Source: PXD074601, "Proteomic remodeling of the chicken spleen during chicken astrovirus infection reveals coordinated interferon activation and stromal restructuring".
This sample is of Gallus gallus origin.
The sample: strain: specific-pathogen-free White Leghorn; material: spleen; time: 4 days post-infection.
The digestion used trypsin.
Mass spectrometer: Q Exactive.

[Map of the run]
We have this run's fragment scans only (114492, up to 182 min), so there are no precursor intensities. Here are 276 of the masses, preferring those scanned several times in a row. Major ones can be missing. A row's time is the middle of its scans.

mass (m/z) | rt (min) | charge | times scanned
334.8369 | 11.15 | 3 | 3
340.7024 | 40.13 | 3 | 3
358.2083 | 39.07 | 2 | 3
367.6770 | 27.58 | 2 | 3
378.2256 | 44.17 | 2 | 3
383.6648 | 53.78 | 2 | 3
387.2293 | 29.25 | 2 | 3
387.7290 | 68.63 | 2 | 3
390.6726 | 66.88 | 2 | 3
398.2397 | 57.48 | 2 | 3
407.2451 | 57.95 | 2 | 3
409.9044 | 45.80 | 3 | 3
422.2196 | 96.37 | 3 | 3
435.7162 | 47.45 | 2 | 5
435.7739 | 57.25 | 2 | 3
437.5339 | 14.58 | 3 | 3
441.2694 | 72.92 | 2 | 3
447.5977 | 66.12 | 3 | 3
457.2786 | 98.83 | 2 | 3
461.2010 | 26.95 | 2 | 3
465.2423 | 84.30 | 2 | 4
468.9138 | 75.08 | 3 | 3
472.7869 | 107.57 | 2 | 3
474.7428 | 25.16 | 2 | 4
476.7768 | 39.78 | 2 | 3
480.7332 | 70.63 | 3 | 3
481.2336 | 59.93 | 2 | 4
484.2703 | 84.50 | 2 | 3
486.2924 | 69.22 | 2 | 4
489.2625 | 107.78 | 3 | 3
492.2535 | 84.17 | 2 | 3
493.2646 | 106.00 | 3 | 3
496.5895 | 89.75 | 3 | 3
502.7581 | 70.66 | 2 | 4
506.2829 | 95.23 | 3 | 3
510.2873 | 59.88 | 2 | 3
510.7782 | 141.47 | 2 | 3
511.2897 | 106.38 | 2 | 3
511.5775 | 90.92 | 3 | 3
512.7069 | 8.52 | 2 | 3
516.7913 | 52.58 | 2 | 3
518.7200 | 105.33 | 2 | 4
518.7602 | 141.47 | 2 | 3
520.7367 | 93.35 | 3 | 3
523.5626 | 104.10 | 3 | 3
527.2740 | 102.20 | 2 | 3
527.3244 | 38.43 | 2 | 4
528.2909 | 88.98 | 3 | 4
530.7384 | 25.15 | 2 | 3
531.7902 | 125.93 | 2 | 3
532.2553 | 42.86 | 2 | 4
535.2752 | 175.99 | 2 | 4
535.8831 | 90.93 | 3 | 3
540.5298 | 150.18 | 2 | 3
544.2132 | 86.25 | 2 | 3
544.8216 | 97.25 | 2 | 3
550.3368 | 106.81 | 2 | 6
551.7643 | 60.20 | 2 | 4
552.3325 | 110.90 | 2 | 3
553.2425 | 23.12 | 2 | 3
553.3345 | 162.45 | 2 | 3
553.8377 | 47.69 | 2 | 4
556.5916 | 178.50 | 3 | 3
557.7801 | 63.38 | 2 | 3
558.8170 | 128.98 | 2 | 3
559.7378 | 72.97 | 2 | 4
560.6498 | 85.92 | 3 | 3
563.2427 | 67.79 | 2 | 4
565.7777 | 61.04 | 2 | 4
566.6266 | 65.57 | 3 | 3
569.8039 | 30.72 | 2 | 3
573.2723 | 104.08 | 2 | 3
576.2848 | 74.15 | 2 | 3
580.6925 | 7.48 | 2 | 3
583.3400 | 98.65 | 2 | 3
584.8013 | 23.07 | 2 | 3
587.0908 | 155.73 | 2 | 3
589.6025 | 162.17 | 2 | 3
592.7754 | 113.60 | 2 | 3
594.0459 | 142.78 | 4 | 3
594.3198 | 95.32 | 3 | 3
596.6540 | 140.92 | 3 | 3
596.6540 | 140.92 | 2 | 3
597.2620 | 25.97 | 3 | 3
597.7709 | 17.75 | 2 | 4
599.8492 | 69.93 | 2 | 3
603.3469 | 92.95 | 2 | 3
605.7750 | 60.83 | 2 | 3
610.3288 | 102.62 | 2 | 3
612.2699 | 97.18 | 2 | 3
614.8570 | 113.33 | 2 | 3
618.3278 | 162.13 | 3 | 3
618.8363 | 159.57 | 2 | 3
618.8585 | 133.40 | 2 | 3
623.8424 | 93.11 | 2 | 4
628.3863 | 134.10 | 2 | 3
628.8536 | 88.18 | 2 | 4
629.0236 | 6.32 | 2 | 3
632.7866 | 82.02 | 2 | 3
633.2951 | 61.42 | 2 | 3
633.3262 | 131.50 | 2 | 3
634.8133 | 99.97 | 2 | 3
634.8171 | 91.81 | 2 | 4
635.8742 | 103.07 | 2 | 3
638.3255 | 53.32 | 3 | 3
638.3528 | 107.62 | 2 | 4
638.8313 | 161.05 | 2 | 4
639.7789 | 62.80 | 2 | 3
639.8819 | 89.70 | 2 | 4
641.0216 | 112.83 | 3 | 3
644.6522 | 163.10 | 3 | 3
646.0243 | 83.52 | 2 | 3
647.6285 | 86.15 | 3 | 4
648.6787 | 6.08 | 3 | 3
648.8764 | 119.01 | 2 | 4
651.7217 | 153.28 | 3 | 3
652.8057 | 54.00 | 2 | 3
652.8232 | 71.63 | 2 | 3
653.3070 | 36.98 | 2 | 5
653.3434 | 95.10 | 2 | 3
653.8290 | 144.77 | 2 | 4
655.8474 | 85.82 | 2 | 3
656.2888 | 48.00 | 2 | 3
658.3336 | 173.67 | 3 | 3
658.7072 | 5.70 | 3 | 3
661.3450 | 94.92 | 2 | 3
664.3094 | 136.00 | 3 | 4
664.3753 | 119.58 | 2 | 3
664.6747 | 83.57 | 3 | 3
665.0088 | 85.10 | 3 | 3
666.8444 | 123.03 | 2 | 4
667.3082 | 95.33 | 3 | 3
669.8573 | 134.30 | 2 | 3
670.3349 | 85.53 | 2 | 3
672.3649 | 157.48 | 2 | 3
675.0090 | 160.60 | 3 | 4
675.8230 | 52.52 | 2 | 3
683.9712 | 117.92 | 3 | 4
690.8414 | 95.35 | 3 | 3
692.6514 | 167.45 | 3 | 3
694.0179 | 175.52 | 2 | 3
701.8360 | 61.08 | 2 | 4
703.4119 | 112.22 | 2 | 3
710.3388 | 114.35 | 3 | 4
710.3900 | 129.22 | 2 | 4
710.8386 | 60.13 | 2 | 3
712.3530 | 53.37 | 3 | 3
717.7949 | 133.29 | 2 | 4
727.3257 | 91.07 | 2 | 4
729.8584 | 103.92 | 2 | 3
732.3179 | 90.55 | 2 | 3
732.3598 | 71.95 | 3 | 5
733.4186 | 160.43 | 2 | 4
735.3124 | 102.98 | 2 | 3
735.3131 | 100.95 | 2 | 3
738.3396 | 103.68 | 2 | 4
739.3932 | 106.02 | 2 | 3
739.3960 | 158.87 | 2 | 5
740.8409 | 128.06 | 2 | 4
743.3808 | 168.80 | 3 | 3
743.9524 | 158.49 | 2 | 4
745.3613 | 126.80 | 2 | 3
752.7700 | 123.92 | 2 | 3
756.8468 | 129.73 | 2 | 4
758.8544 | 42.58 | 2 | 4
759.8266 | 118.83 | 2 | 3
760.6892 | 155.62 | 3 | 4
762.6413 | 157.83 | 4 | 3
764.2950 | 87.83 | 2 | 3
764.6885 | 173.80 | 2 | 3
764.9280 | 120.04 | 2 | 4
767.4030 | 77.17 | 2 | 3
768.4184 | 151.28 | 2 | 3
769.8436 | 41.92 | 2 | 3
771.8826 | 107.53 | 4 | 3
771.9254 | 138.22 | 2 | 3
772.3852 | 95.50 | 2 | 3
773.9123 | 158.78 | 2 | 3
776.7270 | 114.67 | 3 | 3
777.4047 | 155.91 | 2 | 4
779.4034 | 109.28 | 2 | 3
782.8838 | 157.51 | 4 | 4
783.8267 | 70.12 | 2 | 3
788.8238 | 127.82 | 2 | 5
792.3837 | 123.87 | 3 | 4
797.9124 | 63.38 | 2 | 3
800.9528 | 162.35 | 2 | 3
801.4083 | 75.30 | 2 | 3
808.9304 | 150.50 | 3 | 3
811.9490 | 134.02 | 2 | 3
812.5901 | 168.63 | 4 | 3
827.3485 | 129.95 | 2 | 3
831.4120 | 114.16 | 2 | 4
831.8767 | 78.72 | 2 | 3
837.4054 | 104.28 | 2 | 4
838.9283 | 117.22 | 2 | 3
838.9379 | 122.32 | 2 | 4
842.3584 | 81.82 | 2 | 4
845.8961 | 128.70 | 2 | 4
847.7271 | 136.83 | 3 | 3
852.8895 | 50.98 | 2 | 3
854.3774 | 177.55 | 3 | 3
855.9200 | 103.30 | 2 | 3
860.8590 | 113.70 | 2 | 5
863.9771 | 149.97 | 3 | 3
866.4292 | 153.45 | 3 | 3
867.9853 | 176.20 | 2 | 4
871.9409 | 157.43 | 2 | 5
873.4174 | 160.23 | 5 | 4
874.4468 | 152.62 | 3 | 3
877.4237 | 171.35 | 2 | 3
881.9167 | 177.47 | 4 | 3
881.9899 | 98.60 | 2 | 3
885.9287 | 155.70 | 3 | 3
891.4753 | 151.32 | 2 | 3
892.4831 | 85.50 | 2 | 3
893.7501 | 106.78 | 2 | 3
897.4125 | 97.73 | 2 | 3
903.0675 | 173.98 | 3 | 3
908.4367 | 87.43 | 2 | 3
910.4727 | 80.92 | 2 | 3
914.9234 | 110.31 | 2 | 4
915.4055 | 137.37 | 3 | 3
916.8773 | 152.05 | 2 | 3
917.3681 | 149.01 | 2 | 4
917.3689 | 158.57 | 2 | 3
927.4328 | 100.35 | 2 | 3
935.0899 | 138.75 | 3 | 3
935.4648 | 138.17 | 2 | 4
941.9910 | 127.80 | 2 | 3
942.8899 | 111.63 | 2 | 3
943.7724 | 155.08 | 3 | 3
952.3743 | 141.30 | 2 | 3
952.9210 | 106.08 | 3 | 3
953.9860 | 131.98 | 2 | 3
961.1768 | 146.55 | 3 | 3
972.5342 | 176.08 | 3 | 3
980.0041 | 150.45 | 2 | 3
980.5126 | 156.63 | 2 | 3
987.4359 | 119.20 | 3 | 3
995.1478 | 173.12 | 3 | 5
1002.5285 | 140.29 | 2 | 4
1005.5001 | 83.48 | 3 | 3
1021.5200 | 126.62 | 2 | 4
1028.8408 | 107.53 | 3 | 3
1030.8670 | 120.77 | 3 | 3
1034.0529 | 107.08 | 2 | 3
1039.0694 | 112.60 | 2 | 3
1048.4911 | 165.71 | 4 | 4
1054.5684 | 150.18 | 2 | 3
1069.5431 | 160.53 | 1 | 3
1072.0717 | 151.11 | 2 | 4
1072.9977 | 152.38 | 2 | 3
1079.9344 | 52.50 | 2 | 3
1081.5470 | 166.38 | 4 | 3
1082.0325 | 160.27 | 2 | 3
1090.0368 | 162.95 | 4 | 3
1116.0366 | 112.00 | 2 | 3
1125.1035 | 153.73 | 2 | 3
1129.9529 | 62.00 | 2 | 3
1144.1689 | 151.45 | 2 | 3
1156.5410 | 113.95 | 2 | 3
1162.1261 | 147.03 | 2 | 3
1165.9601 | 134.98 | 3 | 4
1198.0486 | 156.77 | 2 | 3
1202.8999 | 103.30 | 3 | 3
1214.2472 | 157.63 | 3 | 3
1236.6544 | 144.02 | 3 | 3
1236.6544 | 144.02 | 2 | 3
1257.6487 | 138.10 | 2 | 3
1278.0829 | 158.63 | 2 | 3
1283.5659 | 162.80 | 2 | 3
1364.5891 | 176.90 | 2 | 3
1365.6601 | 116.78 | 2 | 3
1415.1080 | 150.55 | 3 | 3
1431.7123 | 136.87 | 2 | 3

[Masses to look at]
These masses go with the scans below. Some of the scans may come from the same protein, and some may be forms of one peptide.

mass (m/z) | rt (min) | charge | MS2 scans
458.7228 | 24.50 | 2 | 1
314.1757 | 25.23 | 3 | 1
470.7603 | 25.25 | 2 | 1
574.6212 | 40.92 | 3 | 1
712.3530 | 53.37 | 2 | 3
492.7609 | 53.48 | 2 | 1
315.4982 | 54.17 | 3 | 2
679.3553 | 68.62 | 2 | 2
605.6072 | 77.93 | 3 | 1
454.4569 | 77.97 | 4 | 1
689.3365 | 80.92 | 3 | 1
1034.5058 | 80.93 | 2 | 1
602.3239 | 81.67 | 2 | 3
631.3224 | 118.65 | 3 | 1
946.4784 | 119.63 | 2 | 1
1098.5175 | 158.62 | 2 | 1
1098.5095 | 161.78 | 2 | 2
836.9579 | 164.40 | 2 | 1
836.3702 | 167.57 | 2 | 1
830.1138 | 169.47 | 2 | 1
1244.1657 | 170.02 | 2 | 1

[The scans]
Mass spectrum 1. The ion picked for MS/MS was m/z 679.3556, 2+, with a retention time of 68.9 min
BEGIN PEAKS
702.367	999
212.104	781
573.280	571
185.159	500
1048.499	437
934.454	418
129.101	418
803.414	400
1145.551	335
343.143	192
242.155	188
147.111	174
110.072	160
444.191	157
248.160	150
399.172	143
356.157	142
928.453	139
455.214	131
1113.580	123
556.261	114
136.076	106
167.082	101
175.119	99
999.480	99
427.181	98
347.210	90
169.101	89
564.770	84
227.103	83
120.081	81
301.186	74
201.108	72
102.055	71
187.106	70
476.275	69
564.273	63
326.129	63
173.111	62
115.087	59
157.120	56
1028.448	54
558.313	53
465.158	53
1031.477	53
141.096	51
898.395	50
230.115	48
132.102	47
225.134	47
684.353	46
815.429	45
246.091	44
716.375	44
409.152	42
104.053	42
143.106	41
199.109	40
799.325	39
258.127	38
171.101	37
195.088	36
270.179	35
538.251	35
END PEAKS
Fragment annotation:
* 147.11 = y_1
* 248.16 = y_2
* 476.28 = y_4
* 702.37 = y_6
* 803.41 = y_7
* 934.45 = y_8
* 1048.50 = y_9
* 1145.55 = y_10
* 573.28 = y_10(2+)
* 129.10 = y_1-H2O
* 684.35 = y_6-H2O
* 1031.48 = y_9-NH3
* 564.27 = y_10-H2O(2+)
* 564.77 = y_10-NH3(2+)
* 199.11 = internal TP
* 212.10 = internal PN
* 227.10 = internal PE
* 246.09 = internal NM
* 343.14 = internal PNM
* 444.19 = internal PNMT
* 455.21 = internal PEEV
* 556.26 = internal PEEVT
* 102.06 = imm. E
* 104.05 = imm. M
Top candidate: LVPNMTPEEVTK (high)
Protein: Cytosolic non-specific dipeptidase (RCJMB04_4l9, Q5ZLV5)

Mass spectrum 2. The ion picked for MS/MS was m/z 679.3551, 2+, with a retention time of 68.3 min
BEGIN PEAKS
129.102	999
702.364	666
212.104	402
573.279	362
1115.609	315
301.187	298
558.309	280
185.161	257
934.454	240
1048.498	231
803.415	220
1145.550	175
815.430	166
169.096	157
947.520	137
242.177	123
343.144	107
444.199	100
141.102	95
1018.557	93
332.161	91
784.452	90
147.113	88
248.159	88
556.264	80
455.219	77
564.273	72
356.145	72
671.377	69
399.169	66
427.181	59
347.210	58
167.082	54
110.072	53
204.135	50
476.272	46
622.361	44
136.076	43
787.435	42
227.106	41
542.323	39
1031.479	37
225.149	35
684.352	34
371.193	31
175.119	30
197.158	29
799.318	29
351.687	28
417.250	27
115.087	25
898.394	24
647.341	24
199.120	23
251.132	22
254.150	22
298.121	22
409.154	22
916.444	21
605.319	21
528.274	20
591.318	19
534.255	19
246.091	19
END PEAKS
Same precursor as scan 1. The peaks in common include scan 1's y_2, y_4, y_6, y_7, y_8, y_9, y_10 and y_10(2+).
Fragment annotation:
* 147.11 = y_1
* 248.16 = y_2
* 476.27 = y_4
* 605.32 = y_5
* 702.36 = y_6
* 351.69 = y_6(2+)
* 803.42 = y_7
* 934.45 = y_8
* 1048.50 = y_9
* 1145.55 = y_10
* 573.28 = y_10(2+)
* 129.10 = y_1-H2O
* 684.35 = y_6-H2O
* 916.44 = y_8-H2O
* 1031.48 = y_9-NH3
* 564.27 = y_10-H2O(2+)
* 343.14 = internal PNM
* 356.15 = internal PEE
* 556.26 = internal PEEVT
Top candidate: LVPNMTPEEVTK (high)
Protein: Cytosolic non-specific dipeptidase (RCJMB04_4l9, Q5ZLV5)

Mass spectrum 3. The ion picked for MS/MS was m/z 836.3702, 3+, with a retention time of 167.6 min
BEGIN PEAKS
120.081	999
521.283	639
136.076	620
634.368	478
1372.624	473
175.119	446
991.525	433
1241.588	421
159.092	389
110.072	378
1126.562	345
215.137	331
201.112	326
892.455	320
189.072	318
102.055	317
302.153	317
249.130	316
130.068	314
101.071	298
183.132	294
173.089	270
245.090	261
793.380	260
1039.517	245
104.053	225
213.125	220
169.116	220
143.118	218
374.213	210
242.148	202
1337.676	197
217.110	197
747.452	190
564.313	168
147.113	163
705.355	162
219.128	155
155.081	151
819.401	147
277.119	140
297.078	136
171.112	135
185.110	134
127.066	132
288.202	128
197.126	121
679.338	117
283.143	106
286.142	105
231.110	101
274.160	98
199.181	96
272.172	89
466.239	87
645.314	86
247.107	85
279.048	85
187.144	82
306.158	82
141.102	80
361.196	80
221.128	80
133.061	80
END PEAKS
Fragment annotation:
* 175.12 = y_1
* 374.21 = y_3
* 521.28 = y_4
* 634.37 = y_5
* 747.45 = y_6
* 991.53 = y_8
* 286.14 = internal GLD
* 101.07 = imm. Q
* 102.06 = imm. E
* 104.05 = imm. M
* 120.08 = imm. F
Top candidate: FC[Methylthio]LEGMEESGSEGLDELIFAQR isolated at M+1 (fairly high)
Protein: Cytosolic non-specific dipeptidase (RCJMB04_4l9, Q5ZLV5)

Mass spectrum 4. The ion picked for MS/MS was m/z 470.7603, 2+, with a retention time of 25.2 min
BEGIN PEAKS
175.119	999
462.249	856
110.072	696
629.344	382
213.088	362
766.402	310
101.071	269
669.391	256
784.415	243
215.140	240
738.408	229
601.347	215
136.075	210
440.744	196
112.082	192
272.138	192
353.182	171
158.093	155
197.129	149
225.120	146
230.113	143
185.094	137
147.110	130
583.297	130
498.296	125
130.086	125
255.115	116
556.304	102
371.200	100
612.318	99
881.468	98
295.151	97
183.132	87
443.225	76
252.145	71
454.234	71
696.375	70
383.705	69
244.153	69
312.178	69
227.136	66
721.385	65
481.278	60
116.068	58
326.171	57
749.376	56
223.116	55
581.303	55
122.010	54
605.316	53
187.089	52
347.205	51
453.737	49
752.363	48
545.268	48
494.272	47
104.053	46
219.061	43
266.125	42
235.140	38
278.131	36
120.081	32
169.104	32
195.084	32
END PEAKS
Fragment annotation:
* 175.12 = y_1
* 312.18 = y_2
* 443.23 = y_3
* 556.30 = y_4
* 669.39 = y_5
* 784.42 = y_6
* 272.14 = b_2
* 629.34 = b_5
* 766.40 = b_6
* 383.71 = b_6(2+)
* 158.09 = y_1-NH3
* 295.15 = y_2-NH3
* 481.28 = b_4-NH3
* 612.32 = b_5-NH3
* 749.38 = b_6-NH3
* 601.35 = a_5
* 738.41 = a_6
* 462.25 = precursor-NH3(2+)
* 104.05 = imm. M
* 110.07 = imm. H
Top candidate: RDILMHR (high)
Protein: Cytosolic non-specific dipeptidase (RCJMB04_4l9, Q5ZLV5)

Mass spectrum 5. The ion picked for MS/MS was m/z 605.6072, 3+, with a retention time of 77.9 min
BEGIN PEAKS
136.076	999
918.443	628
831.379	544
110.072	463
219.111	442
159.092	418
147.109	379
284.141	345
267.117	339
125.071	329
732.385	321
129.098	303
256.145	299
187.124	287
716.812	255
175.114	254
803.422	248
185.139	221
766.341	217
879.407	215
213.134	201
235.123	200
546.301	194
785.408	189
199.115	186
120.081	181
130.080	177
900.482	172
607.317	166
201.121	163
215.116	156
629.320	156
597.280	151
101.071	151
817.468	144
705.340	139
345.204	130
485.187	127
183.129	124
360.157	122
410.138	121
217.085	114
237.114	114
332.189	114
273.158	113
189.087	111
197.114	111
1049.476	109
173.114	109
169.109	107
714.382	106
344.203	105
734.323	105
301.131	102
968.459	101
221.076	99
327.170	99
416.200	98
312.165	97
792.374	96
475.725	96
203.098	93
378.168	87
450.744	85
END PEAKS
Fragment annotation:
* 597.28 = y_5
* 831.38 = y_7
* 416.20 = y_7(2+)
* 968.46 = y_8
* 716.81 = y_12(2+)
* 766.34 = y_13(2+)
* 284.14 = b_2
* 215.12 = y_2-NH3
* 256.15 = a_2
* 110.07 = imm. H
* 120.08 = imm. F
* 136.08 = imm. Y
* 159.09 = imm. W
Top candidate: PWVSDFDHPHYMAGR (medium)
Protein: Cytosolic non-specific dipeptidase (RCJMB04_4l9, Q5ZLV5), if the peptide is right

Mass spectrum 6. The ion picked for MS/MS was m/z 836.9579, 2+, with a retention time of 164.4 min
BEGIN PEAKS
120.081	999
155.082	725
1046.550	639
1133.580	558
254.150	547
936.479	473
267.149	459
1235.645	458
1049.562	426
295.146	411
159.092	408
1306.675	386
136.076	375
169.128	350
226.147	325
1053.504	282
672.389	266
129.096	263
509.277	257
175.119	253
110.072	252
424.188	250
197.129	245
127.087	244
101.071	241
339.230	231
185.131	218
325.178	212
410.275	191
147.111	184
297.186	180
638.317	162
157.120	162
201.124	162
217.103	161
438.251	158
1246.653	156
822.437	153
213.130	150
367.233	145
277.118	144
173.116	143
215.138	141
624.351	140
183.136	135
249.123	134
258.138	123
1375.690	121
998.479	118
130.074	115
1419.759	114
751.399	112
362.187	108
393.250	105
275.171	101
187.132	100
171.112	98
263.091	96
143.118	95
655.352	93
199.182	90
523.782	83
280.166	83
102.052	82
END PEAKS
Fragment annotation:
* 147.11 = y_1
* 275.17 = y_2
* 509.28 = y_4
* 638.32 = y_5
* 751.40 = y_6
* 822.44 = y_7
* 936.48 = y_8
* 1049.56 = y_9
* 1235.65 = y_10
* 1306.68 = y_11
* 1419.76 = y_12
* 155.08 = b_2
* 254.15 = b_3
* 367.23 = b_4
* 624.35 = b_6
* 127.09 = a_2
* 101.07 = imm. Q
* 136.08 = imm. Y
* 159.09 = imm. W
Top candidate: GPVLAWLNALEAYQK (high)
Protein: Cytosolic non-specific dipeptidase (RCJMB04_4l9, Q5ZLV5)

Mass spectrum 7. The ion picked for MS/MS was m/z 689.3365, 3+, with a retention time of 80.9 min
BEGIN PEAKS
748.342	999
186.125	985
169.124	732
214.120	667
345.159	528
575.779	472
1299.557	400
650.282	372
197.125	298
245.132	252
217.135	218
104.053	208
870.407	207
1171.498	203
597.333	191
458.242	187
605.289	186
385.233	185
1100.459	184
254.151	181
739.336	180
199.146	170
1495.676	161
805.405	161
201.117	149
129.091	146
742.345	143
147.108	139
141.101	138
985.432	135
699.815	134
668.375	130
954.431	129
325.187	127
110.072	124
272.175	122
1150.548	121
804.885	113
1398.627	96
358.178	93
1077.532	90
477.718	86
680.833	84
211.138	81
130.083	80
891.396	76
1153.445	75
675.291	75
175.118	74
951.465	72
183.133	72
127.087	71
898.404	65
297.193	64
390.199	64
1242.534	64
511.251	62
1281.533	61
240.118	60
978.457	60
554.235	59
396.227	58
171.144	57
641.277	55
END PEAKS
Fragment annotation:
* 390.20 = y_3
* 605.29 = y_5
* 742.35 = y_6
* 870.41 = y_8
* 985.43 = y_9
* 1100.46 = y_10
* 1171.50 = y_11
* 1242.53 = y_12
* 1299.56 = y_13
* 650.28 = y_13(2+)
* 1398.63 = y_14
* 699.82 = y_14(2+)
* 1495.68 = y_15
* 748.34 = y_15(2+)
* 804.89 = y_16(2+)
* 214.12 = b_2
* 345.16 = b_3
* 458.24 = b_4
* 668.38 = b_6
* 641.28 = y_13-H2O(2+)
* 739.34 = y_15-H2O(2+)
* 186.13 = a_2
* 217.14 = internal ML-CO
* 245.13 = internal ML
* 254.15 = internal PVG
* 325.19 = internal PVGA
* 396.23 = internal PVGAA
* 511.25 = internal PVGAAD
* 104.05 = imm. M
* 110.07 = imm. H
Top candidate: NVMLLPVGAADDGAHSQNEK (high)
Protein: Cytosolic non-specific dipeptidase (RCJMB04_4l9, Q5ZLV5)

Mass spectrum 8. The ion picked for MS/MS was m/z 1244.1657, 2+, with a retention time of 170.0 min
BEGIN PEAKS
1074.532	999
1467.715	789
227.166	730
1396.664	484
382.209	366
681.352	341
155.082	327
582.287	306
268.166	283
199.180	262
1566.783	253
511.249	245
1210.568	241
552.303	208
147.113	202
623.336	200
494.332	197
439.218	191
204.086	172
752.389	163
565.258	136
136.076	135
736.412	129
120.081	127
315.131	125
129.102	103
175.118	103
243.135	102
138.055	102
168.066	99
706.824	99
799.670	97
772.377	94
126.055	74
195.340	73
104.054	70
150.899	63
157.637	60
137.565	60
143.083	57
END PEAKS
Fragment annotation:
* 147.11 = y_1
* 439.22 = y_3
* 552.30 = y_4
* 623.34 = y_5
* 736.41 = y_6
* 1210.57 = y_10
* 1396.66 = y_12
* 1467.72 = y_13
* 1566.78 = y_14
* 1074.53 = y_20(2+)
* 494.33 = b_5
* 129.10 = y_1-H2O
* 199.18 = a_2
* 155.08 = internal PG
* 243.14 = internal EL
* 268.17 = internal IPG
* 315.13 = internal NEA
* 382.21 = internal PGIN
* 511.25 = internal PGINE
* 582.29 = internal PGINEA
* 136.08 = imm. Y
Top candidate: ILIPGINEAVASVTDEELAIYEK (high)
Protein: Cytosolic non-specific dipeptidase (RCJMB04_4l9, Q5ZLV5)

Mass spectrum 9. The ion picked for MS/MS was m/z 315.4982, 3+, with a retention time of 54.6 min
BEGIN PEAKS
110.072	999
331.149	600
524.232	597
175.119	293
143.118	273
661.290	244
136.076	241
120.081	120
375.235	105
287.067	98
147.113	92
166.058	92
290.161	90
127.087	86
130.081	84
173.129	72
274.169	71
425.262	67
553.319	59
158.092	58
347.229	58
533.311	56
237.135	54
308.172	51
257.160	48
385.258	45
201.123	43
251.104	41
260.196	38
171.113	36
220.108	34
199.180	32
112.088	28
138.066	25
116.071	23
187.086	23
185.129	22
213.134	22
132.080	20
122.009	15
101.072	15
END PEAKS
Fragment annotation:
* 175.12 = y_1
* 375.24 = y_3
* 524.23 = y_4
* 661.29 = y_5
* 331.15 = y_5(2+)
* 185.13 = b_2
* 158.09 = y_1-NH3
* 257.16 = y_2-NH3
* 143.12 = internal AV-CO
* 171.11 = internal AV
* 173.13 = internal TV-CO
* 201.12 = internal TV
* 237.14 = internal VH
* 308.17 = internal AVH
* 110.07 = imm. H
* 112.09 = imm. R-NH3
Top candidate: IAVHC[Methylthio]TVR (high)
Protein: Large ribosomal subunit protein uL5 (RPL11, A0A1D5P3B1)

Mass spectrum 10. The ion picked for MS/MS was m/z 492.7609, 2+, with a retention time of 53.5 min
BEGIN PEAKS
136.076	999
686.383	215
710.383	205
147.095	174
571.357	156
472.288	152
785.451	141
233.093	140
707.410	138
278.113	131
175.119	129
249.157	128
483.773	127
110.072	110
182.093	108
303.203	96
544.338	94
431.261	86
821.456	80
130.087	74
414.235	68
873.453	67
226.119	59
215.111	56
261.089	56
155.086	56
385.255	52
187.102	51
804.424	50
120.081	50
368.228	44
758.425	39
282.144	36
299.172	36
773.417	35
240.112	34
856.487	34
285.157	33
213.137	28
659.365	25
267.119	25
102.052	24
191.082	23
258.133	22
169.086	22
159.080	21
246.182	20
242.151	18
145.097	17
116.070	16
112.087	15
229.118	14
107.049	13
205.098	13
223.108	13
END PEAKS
Fragment annotation:
* 246.18 = y_2
* 303.20 = y_3
* 431.26 = y_4
* 707.41 = y_6
* 821.46 = y_7
* 278.11 = b_2
* 130.09 = y_1-NH3
* 414.24 = y_4-NH3
* 804.42 = y_7-NH3
* 261.09 = b_2-NH3
* 242.15 = internal IQ
* 285.16 = internal QGV
* 299.17 = internal IQG
* 136.08 = imm. Y
Top candidate: YNYIQGVK (high)
Protein: Cytosolic non-specific dipeptidase (RCJMB04_4l9, Q5ZLV5)

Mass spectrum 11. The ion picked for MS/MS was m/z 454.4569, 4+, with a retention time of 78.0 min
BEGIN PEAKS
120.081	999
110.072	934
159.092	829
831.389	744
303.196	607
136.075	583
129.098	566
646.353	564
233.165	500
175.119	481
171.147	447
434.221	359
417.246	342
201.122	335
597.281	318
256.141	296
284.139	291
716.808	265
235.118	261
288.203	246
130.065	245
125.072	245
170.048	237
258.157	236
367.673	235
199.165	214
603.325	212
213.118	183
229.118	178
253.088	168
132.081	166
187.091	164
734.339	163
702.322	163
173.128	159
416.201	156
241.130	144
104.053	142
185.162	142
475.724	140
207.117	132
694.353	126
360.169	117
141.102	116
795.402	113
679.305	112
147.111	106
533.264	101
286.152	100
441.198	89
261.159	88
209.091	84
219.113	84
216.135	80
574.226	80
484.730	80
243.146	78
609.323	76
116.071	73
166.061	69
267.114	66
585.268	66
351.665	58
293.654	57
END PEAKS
Fragment annotation:
* 175.12 = y_1
* 434.22 = y_4
* 597.28 = y_5
* 734.34 = y_6
* 367.67 = y_6(2+)
* 831.39 = y_7
* 416.20 = y_7(2+)
* 484.73 = y_8(2+)
* 716.81 = y_12(2+)
* 284.14 = b_2
* 585.27 = b_5
* 286.15 = y_3-NH3
* 256.14 = a_2
* 235.12 = internal HP
* 104.05 = imm. M
* 110.07 = imm. H
* 120.08 = imm. F
* 136.08 = imm. Y
* 159.09 = imm. W
Top candidate: PWVSDFDHPHYMAGR (high)
Protein: Cytosolic non-specific dipeptidase (RCJMB04_4l9, Q5ZLV5)

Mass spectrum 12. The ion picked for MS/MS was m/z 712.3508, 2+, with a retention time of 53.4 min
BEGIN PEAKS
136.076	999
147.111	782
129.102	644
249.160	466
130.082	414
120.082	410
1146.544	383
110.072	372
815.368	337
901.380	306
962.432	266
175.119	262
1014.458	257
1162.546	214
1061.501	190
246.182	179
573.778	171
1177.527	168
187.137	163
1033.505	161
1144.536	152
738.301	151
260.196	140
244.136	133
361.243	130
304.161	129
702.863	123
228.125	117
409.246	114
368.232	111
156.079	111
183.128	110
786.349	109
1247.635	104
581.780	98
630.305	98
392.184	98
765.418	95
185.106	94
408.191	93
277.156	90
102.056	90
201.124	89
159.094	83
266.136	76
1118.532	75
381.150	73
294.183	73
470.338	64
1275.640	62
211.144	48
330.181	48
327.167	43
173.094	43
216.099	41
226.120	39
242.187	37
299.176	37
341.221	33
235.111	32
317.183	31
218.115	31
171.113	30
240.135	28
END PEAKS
Fragment annotation:
* 147.11 = y_1
* 246.18 = y_2
* 409.25 = y_3
* 765.42 = y_6
* 1146.54 = y_9
* 573.78 = y_9(2+)
* 277.16 = b_2
* 392.18 = b_3
* 786.35 = b_6
* 901.38 = b_7
* 1014.46 = b_8
* 1177.53 = b_9
* 129.10 = y_1-H2O
* 249.16 = a_2
* 102.06 = imm. E
* 110.07 = imm. H
* 136.08 = imm. Y
Top candidate: YIDEHQDLYVK isolated at M+1 (high)
Protein: Cytosolic non-specific dipeptidase (RCJMB04_4l9, Q5ZLV5)

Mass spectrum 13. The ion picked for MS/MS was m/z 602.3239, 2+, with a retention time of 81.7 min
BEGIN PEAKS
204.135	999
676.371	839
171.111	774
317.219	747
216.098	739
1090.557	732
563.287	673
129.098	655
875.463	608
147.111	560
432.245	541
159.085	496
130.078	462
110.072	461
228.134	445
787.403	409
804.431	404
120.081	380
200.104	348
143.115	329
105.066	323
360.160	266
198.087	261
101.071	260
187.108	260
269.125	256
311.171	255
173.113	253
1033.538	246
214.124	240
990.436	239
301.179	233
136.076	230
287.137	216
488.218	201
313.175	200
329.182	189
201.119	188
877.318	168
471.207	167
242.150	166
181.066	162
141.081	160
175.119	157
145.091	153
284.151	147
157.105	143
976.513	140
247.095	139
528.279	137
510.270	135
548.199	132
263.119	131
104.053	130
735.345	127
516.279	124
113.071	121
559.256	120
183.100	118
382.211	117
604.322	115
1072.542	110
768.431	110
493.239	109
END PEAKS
Fragment annotation:
* 147.11 = y_1
* 204.14 = y_2
* 317.22 = y_3
* 432.25 = y_4
* 563.29 = y_5
* 676.37 = y_6
* 804.43 = y_7
* 875.46 = y_8
* 976.51 = y_9
* 1033.54 = y_10
* 1090.56 = y_11
* 171.11 = b_2
* 228.13 = b_3
* 329.18 = b_4
* 528.28 = b_6
* 187.11 = y_2-NH3
* 787.40 = y_7-NH3
* 1072.54 = y_11-H2O
* 311.17 = b_4-H2O
* 382.21 = b_5-H2O
* 510.27 = b_6-H2O
* 198.09 = internal GGT-H2O
* 200.10 = internal AQ
* 216.10 = internal GGT
* 242.15 = internal QL
* 287.14 = internal GGTA
* 360.16 = internal LMD
* 488.22 = internal QLMD
* 101.07 = imm. Q
* 104.05 = imm. M
Top candidate: LGGTAQLMDIGK (high)
Protein: Cytosolic non-specific dipeptidase (RCJMB04_4l9, Q5ZLV5)

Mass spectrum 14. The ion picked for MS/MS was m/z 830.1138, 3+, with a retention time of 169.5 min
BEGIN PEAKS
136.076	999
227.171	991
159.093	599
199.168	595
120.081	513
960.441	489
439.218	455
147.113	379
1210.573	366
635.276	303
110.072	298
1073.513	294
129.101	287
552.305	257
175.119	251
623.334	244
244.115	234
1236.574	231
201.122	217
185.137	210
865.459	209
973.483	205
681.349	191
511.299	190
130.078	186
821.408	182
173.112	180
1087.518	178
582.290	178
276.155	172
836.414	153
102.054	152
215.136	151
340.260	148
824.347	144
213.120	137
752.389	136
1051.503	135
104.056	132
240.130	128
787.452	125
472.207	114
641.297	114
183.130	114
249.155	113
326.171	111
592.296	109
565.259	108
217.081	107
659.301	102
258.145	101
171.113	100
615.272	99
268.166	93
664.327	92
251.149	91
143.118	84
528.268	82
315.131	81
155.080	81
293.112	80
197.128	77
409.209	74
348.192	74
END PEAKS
Fragment annotation:
* 147.11 = y_1
* 276.16 = y_2
* 439.22 = y_3
* 552.31 = y_4
* 623.33 = y_5
* 865.46 = y_7
* 1210.57 = y_10
* 227.17 = b_2
* 340.26 = b_3
* 129.10 = y_1-H2O
* 258.15 = y_2-H2O
* 268.17 = internal IPG
* 315.13 = internal NEA
* 348.19 = internal AIY
* 582.29 = internal PGINEA
* 102.05 = imm. E
* 136.08 = imm. Y
Top candidate: ILIPGINEAVASVTDEELAIYEK isolated at M+1 (fairly high) or ILIPGIN[Deamidated]EAVASVTDEELAIYEK (very low)
A deamidated peptide is hard to tell from a heavier isotope of the unmodified one.
Protein: Cytosolic non-specific dipeptidase (RCJMB04_4l9, Q5ZLV5)

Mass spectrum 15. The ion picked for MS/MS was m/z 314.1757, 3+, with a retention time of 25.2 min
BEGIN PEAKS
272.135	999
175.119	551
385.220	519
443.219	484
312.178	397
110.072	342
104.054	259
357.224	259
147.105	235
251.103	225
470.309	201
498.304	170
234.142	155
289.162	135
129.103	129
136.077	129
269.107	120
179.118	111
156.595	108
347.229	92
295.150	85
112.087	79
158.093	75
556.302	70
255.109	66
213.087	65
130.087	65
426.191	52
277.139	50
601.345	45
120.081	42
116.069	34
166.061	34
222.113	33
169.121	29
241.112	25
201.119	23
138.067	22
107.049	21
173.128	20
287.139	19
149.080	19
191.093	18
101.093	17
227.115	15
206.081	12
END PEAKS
The same neutral mass as scan 4, in a different charge state and at about the same time. The peaks in common include that scan's b_2, y_1, y_2, y_3 and y_4.
Fragment annotation:
* 175.12 = y_1
* 312.18 = y_2
* 156.60 = y_2(2+)
* 443.22 = y_3
* 222.11 = y_3(2+)
* 556.30 = y_4
* 272.14 = b_2
* 385.22 = b_3
* 498.30 = b_4
* 158.09 = y_1-NH3
* 295.15 = y_2-NH3
* 426.19 = y_3-NH3
* 255.11 = b_2-NH3
* 357.22 = a_3
* 470.31 = a_4
* 241.11 = internal MH-CO
* 269.11 = internal MH
* 104.05 = imm. M
* 110.07 = imm. H
* 112.09 = imm. R-NH3
Top candidate: RDILMHR (high)
Protein: Cytosolic non-specific dipeptidase (RCJMB04_4l9, Q5ZLV5)

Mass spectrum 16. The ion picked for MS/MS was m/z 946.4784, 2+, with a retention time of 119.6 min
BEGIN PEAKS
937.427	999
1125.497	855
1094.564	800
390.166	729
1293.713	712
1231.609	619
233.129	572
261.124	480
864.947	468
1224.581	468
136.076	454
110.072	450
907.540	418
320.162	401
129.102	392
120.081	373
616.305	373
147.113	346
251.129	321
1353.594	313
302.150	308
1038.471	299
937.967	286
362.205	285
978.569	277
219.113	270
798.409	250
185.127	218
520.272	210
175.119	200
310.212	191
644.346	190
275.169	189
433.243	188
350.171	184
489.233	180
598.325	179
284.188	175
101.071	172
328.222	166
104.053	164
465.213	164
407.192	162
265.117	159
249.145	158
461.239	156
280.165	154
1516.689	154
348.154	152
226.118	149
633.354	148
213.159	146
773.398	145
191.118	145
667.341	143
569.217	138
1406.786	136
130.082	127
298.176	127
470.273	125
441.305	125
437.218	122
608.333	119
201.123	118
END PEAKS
Fragment annotation:
* 147.11 = y_1
* 275.17 = y_3
* 362.21 = y_4
* 433.24 = y_5
* 520.27 = y_6
* 667.34 = y_7
* 1094.56 = y_12
* 1231.61 = y_13
* 616.31 = y_13(2+)
* 864.95 = y_18(2+)
* 261.12 = b_2
* 348.15 = b_3
* 461.24 = b_4
* 798.41 = b_7
* 129.10 = y_1-H2O
* 201.12 = y_2-NH3
* 233.13 = a_2
* 320.16 = a_3
* 937.97 = precursor-NH3(2+)
* 280.17 = internal PSL-H2O
* 298.18 = internal PSL
* 437.22 = internal HGIE
* 110.07 = imm. H
* 120.08 = imm. F
* 136.08 = imm. Y
Top candidate: YPSLSLHGIEGAFSASGAK (high)
Protein: Cytosolic non-specific dipeptidase (RCJMB04_4l9, Q5ZLV5)

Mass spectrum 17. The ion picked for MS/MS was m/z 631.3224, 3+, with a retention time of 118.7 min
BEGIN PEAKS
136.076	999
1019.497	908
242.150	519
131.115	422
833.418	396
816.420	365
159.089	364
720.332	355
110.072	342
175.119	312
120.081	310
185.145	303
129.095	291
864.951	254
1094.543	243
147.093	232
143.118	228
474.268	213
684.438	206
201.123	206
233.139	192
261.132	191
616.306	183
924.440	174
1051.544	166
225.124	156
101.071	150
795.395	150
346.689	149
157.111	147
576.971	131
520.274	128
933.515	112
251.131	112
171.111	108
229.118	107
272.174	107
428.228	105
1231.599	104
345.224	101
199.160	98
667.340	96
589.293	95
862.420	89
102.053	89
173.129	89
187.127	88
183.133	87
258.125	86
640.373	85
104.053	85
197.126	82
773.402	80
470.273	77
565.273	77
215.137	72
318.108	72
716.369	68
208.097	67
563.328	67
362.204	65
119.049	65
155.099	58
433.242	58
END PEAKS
The same neutral mass as scan 16, at another charge. Shared peaks include that scan's y_4, y_5, y_6, y_7, y_12, y_13, y_13(2+) and y_18(2+).
Fragment annotation:
* 362.20 = y_4
* 433.24 = y_5
* 520.27 = y_6
* 667.34 = y_7
* 795.40 = y_9
* 924.44 = y_10
* 1094.54 = y_12
* 1231.60 = y_13
* 616.31 = y_13(2+)
* 716.37 = y_15(2+)
* 816.42 = y_17(2+)
* 864.95 = y_18(2+)
* 576.97 = y_18(3+)
* 428.23 = b_8(2+)
* 201.12 = y_2-NH3
* 1019.50 = y_11-H2O
* 102.05 = imm. E
* 110.07 = imm. H
* 120.08 = imm. F
* 136.08 = imm. Y
Top candidate: YPSLSLHGIEGAFSASGAK (high)
Protein: Cytosolic non-specific dipeptidase (RCJMB04_4l9, Q5ZLV5)
Likely co-fragmented peptide: LQWLMDEGLR (2+, m/z 630.82): y_1 175.12, b_2 242.15, y_3 345.22, y_4 474.27, y_5 589.29, y_6 720.33, y_7 833.42

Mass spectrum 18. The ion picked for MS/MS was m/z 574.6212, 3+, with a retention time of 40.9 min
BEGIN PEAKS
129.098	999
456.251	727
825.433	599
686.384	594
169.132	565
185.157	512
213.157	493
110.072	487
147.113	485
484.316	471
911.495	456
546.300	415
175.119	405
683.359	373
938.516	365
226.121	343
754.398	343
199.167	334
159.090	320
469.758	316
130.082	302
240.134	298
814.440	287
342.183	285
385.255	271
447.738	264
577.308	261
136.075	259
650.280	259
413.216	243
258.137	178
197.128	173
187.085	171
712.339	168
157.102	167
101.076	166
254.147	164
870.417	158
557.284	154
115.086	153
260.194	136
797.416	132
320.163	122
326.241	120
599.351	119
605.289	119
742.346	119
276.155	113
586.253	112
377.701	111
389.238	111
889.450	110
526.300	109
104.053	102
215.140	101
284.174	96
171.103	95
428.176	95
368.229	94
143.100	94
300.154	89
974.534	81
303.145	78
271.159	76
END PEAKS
Compared with scan 7, this peptide measures about 344.15 Da lighter. The peaks in common include that scan's y_5, y_6, y_8 and y_13(2+).
Fragment annotation:
* 147.11 = y_1
* 276.16 = y_2
* 605.29 = y_5
* 303.15 = y_5(2+)
* 742.35 = y_6
* 870.42 = y_8
* 586.25 = y_11(2+)
* 650.28 = y_13(2+)
* 110.07 = imm. H
Top candidate: LLPVGAADDGAHSQNEK (medium)
Protein: Cytosolic non-specific dipeptidase (RCJMB04_4l9, Q5ZLV5), if the peptide is right

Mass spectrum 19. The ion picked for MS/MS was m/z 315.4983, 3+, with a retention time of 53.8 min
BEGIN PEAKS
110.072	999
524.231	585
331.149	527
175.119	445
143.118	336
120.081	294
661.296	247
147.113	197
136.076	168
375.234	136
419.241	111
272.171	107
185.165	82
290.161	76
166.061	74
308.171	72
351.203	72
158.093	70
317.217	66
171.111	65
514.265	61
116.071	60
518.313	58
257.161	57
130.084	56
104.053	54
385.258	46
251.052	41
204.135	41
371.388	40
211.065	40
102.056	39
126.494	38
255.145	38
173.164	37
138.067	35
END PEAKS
Same precursor as scan 9. Shared peaks include scan 9's y_1, y_3, y_4, y_5 and y_5(2+).
Fragment annotation:
* 175.12 = y_1
* 375.23 = y_3
* 524.23 = y_4
* 661.30 = y_5
* 331.15 = y_5(2+)
* 158.09 = y_1-NH3
* 257.16 = y_2-NH3
* 143.12 = internal AV-CO
* 171.11 = internal AV
* 251.05 = internal C[Methylthio]T
* 308.17 = internal AVH
* 110.07 = imm. H
Top candidate: IAVHC[Methylthio]TVR (high)
Protein: Large ribosomal subunit protein uL5 (RPL11, A0A1D5P3B1)

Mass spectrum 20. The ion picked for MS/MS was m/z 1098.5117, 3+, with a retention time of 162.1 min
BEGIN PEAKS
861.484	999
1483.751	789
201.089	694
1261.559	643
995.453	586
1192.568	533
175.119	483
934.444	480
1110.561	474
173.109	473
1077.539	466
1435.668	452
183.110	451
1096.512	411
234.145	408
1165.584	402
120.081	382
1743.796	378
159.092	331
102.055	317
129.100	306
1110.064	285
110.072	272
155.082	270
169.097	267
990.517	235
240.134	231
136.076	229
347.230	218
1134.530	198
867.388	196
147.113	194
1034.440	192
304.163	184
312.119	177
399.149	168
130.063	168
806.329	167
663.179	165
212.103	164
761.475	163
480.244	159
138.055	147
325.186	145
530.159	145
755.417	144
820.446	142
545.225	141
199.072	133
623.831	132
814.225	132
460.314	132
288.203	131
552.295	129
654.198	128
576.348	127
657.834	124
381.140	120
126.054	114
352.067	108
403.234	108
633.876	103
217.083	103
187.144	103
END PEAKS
Fragment annotation:
* 175.12 = y_1
* 304.16 = y_2
* 403.23 = y_3
* 861.48 = y_7
* 990.52 = y_8
* 1077.54 = y_9
* 1192.57 = y_10
* 1435.67 = y_12
* 806.33 = b_7
* 1034.44 = b_9
* 1261.56 = b_11
* 183.11 = b_2-H2O
* 240.13 = internal PAA
* 325.19 = internal VQP
* 102.06 = imm. E
* 110.07 = imm. H
* 120.08 = imm. F
* 136.08 = imm. Y
* 159.09 = imm. W
Top candidate: TVC[Methylthio]VYGHLDVQPAALEDGWDSEPFTLVER isolated at M+1 (fairly high)
Protein: Cytosolic non-specific dipeptidase (RCJMB04_4l9, Q5ZLV5)

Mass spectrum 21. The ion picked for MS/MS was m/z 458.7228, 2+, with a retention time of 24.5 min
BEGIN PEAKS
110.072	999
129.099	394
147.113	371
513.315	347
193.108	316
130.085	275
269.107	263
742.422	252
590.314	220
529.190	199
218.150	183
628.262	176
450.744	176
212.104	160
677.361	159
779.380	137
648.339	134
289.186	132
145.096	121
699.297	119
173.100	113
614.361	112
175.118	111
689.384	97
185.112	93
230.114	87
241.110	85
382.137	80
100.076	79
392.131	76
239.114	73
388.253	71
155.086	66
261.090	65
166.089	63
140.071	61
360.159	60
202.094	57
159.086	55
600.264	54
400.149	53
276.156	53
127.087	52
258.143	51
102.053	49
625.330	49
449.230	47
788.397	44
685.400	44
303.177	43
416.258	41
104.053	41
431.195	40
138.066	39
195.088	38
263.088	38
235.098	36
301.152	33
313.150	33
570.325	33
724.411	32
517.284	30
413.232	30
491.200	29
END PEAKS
Fragment annotation:
* 147.11 = y_1
* 218.15 = y_2
* 289.19 = y_3
* 388.25 = y_4
* 648.34 = y_6
* 779.38 = y_7
* 269.11 = b_2
* 400.15 = b_3
* 529.19 = b_4
* 628.26 = b_5
* 699.30 = b_6
* 130.09 = y_1-NH3
* 382.14 = b_3-H2O
* 241.11 = a_2
* 600.26 = a_5
* 261.09 = internal ME
* 263.09 = internal MM
* 360.16 = internal MEV
* 392.13 = internal MME
* 431.20 = internal MEVA
* 491.20 = internal MMEV
* 104.05 = imm. M
* 110.07 = imm. H
Top candidate: HMMEVAAK (high)
Protein: Cytosolic non-specific dipeptidase (RCJMB04_4l9, Q5ZLV5)

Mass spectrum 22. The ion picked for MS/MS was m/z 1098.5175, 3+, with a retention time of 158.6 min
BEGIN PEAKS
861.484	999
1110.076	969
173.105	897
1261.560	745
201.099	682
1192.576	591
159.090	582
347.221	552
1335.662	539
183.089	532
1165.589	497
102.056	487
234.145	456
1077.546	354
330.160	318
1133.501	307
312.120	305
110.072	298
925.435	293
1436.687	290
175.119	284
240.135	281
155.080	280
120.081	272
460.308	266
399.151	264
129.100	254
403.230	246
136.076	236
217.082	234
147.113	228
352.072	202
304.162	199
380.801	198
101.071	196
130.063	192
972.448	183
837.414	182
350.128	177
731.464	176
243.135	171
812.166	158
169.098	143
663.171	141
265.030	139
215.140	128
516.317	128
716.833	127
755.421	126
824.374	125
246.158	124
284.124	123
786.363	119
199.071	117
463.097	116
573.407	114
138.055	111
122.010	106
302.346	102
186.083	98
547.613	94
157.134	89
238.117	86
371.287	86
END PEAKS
Fragment annotation:
* 175.12 = y_1
* 304.16 = y_2
* 403.23 = y_3
* 516.32 = y_4
* 861.48 = y_7
* 1077.55 = y_9
* 1192.58 = y_10
* 1133.50 = b_10
* 1261.56 = b_11
* 240.14 = internal PAA
* 101.07 = imm. Q
* 102.06 = imm. E
* 110.07 = imm. H
* 120.08 = imm. F
* 136.08 = imm. Y
* 159.09 = imm. W
Top candidate: TVC[Methylthio]VYGHLDVQPAALEDGWDSEPFTLVER isolated at M+1 (fairly high)
Protein: Cytosolic non-specific dipeptidase (RCJMB04_4l9, Q5ZLV5)

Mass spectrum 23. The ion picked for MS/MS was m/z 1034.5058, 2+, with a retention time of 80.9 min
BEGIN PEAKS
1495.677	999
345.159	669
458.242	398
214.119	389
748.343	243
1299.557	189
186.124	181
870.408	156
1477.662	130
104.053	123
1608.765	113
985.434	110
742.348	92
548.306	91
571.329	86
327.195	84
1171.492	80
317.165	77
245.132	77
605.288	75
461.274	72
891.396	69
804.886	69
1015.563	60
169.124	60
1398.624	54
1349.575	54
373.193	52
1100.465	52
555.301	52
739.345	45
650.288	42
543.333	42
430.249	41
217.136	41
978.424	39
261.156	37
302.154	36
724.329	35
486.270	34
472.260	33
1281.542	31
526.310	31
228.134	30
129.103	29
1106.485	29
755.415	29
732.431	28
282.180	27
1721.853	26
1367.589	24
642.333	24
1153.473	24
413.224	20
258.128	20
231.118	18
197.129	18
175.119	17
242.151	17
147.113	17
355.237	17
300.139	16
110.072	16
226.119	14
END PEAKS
Fragment annotation:
* 147.11 = y_1
* 605.29 = y_5
* 742.35 = y_6
* 870.41 = y_8
* 985.43 = y_9
* 1100.47 = y_10
* 1171.49 = y_11
* 1299.56 = y_13
* 650.29 = y_13(2+)
* 1398.62 = y_14
* 1495.68 = y_15
* 748.34 = y_15(2+)
* 1608.77 = y_16
* 804.89 = y_16(2+)
* 1721.85 = y_17
* 214.12 = b_2
* 345.16 = b_3
* 458.24 = b_4
* 571.33 = b_5
* 129.10 = y_1-H2O
* 1281.54 = y_13-H2O
* 1477.66 = y_15-H2O
* 186.12 = a_2
* 317.17 = a_3
* 430.25 = a_4
* 543.33 = a_5
* 197.13 = internal PV
* 217.14 = internal ML-CO
* 228.13 = internal VGA
* 231.12 = internal VM
* 245.13 = internal ML
* 104.05 = imm. M
* 110.07 = imm. H
Top candidate: NVMLLPVGAADDGAHSQNEK isolated at M+2 (high)
Protein: Cytosolic non-specific dipeptidase (RCJMB04_4l9, Q5ZLV5)

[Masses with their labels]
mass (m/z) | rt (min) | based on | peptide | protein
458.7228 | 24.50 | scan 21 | HMMEVAAK | Cytosolic non-specific dipeptidase (Q5ZLV5)
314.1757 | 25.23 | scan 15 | RDILMHR | Cytosolic non-specific dipeptidase (Q5ZLV5)
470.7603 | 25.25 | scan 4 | RDILMHR | Cytosolic non-specific dipeptidase (Q5ZLV5)
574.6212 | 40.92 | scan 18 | LLPVGAADDGAHSQNEK (uncertain) | Cytosolic non-specific dipeptidase (Q5ZLV5), if the peptide is right
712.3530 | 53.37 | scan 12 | YIDEHQDLYVK isolated at M+1 | Cytosolic non-specific dipeptidase (Q5ZLV5)
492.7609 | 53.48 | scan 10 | YNYIQGVK | Cytosolic non-specific dipeptidase (Q5ZLV5)
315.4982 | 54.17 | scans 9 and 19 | IAVHC[Methylthio]TVR | RPL11
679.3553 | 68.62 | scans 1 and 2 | LVPNMTPEEVTK | Cytosolic non-specific dipeptidase (Q5ZLV5)
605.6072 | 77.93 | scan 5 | PWVSDFDHPHYMAGR (uncertain) | Cytosolic non-specific dipeptidase (Q5ZLV5), if the peptide is right
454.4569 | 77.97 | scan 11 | PWVSDFDHPHYMAGR | Cytosolic non-specific dipeptidase (Q5ZLV5)
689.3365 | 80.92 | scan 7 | NVMLLPVGAADDGAHSQNEK | Cytosolic non-specific dipeptidase (Q5ZLV5)
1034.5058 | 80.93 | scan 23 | NVMLLPVGAADDGAHSQNEK isolated at M+2 | Cytosolic non-specific dipeptidase (Q5ZLV5)
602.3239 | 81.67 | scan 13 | LGGTAQLMDIGK | Cytosolic non-specific dipeptidase (Q5ZLV5)
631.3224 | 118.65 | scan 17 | YPSLSLHGIEGAFSASGAK | Cytosolic non-specific dipeptidase (Q5ZLV5)
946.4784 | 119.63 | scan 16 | YPSLSLHGIEGAFSASGAK | Cytosolic non-specific dipeptidase (Q5ZLV5)
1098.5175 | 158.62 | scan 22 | TVC[Methylthio]VYGHLDVQPAALEDGWDSEPFTLVER isolated at M+1 | Cytosolic non-specific dipeptidase (Q5ZLV5)
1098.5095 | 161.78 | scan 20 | TVC[Methylthio]VYGHLDVQPAALEDGWDSEPFTLVER isolated at M+1 | Cytosolic non-specific dipeptidase (Q5ZLV5)
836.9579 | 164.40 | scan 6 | GPVLAWLNALEAYQK | Cytosolic non-specific dipeptidase (Q5ZLV5)
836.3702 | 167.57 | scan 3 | FC[Methylthio]LEGMEESGSEGLDELIFAQR isolated at M+1 | Cytosolic non-specific dipeptidase (Q5ZLV5)
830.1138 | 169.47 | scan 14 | ILIPGINEAVASVTDEELAIYEK isolated at M+1 | Cytosolic non-specific dipeptidase (Q5ZLV5)
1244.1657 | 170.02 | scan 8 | ILIPGINEAVASVTDEELAIYEK | Cytosolic non-specific dipeptidase (Q5ZLV5)

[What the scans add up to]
- Scans 1, 2, 3, 4, 6, 7, 8, 10, 11, 12, 13, 14, 15, 16, 17, 20, 21, 22 and 23: 13 peptides of Cytosolic non-specific dipeptidase (RCJMB04_4l9, Q5ZLV5). These scans cover residues 10-20, 43-50, 55-66, 93-121, 135-149, 160-181, 257-279, 302-308, 311-329, 344-355, 384-398, 431-450 and 454-461 of its 475 residues. Scans 5 and 18 may belong here too.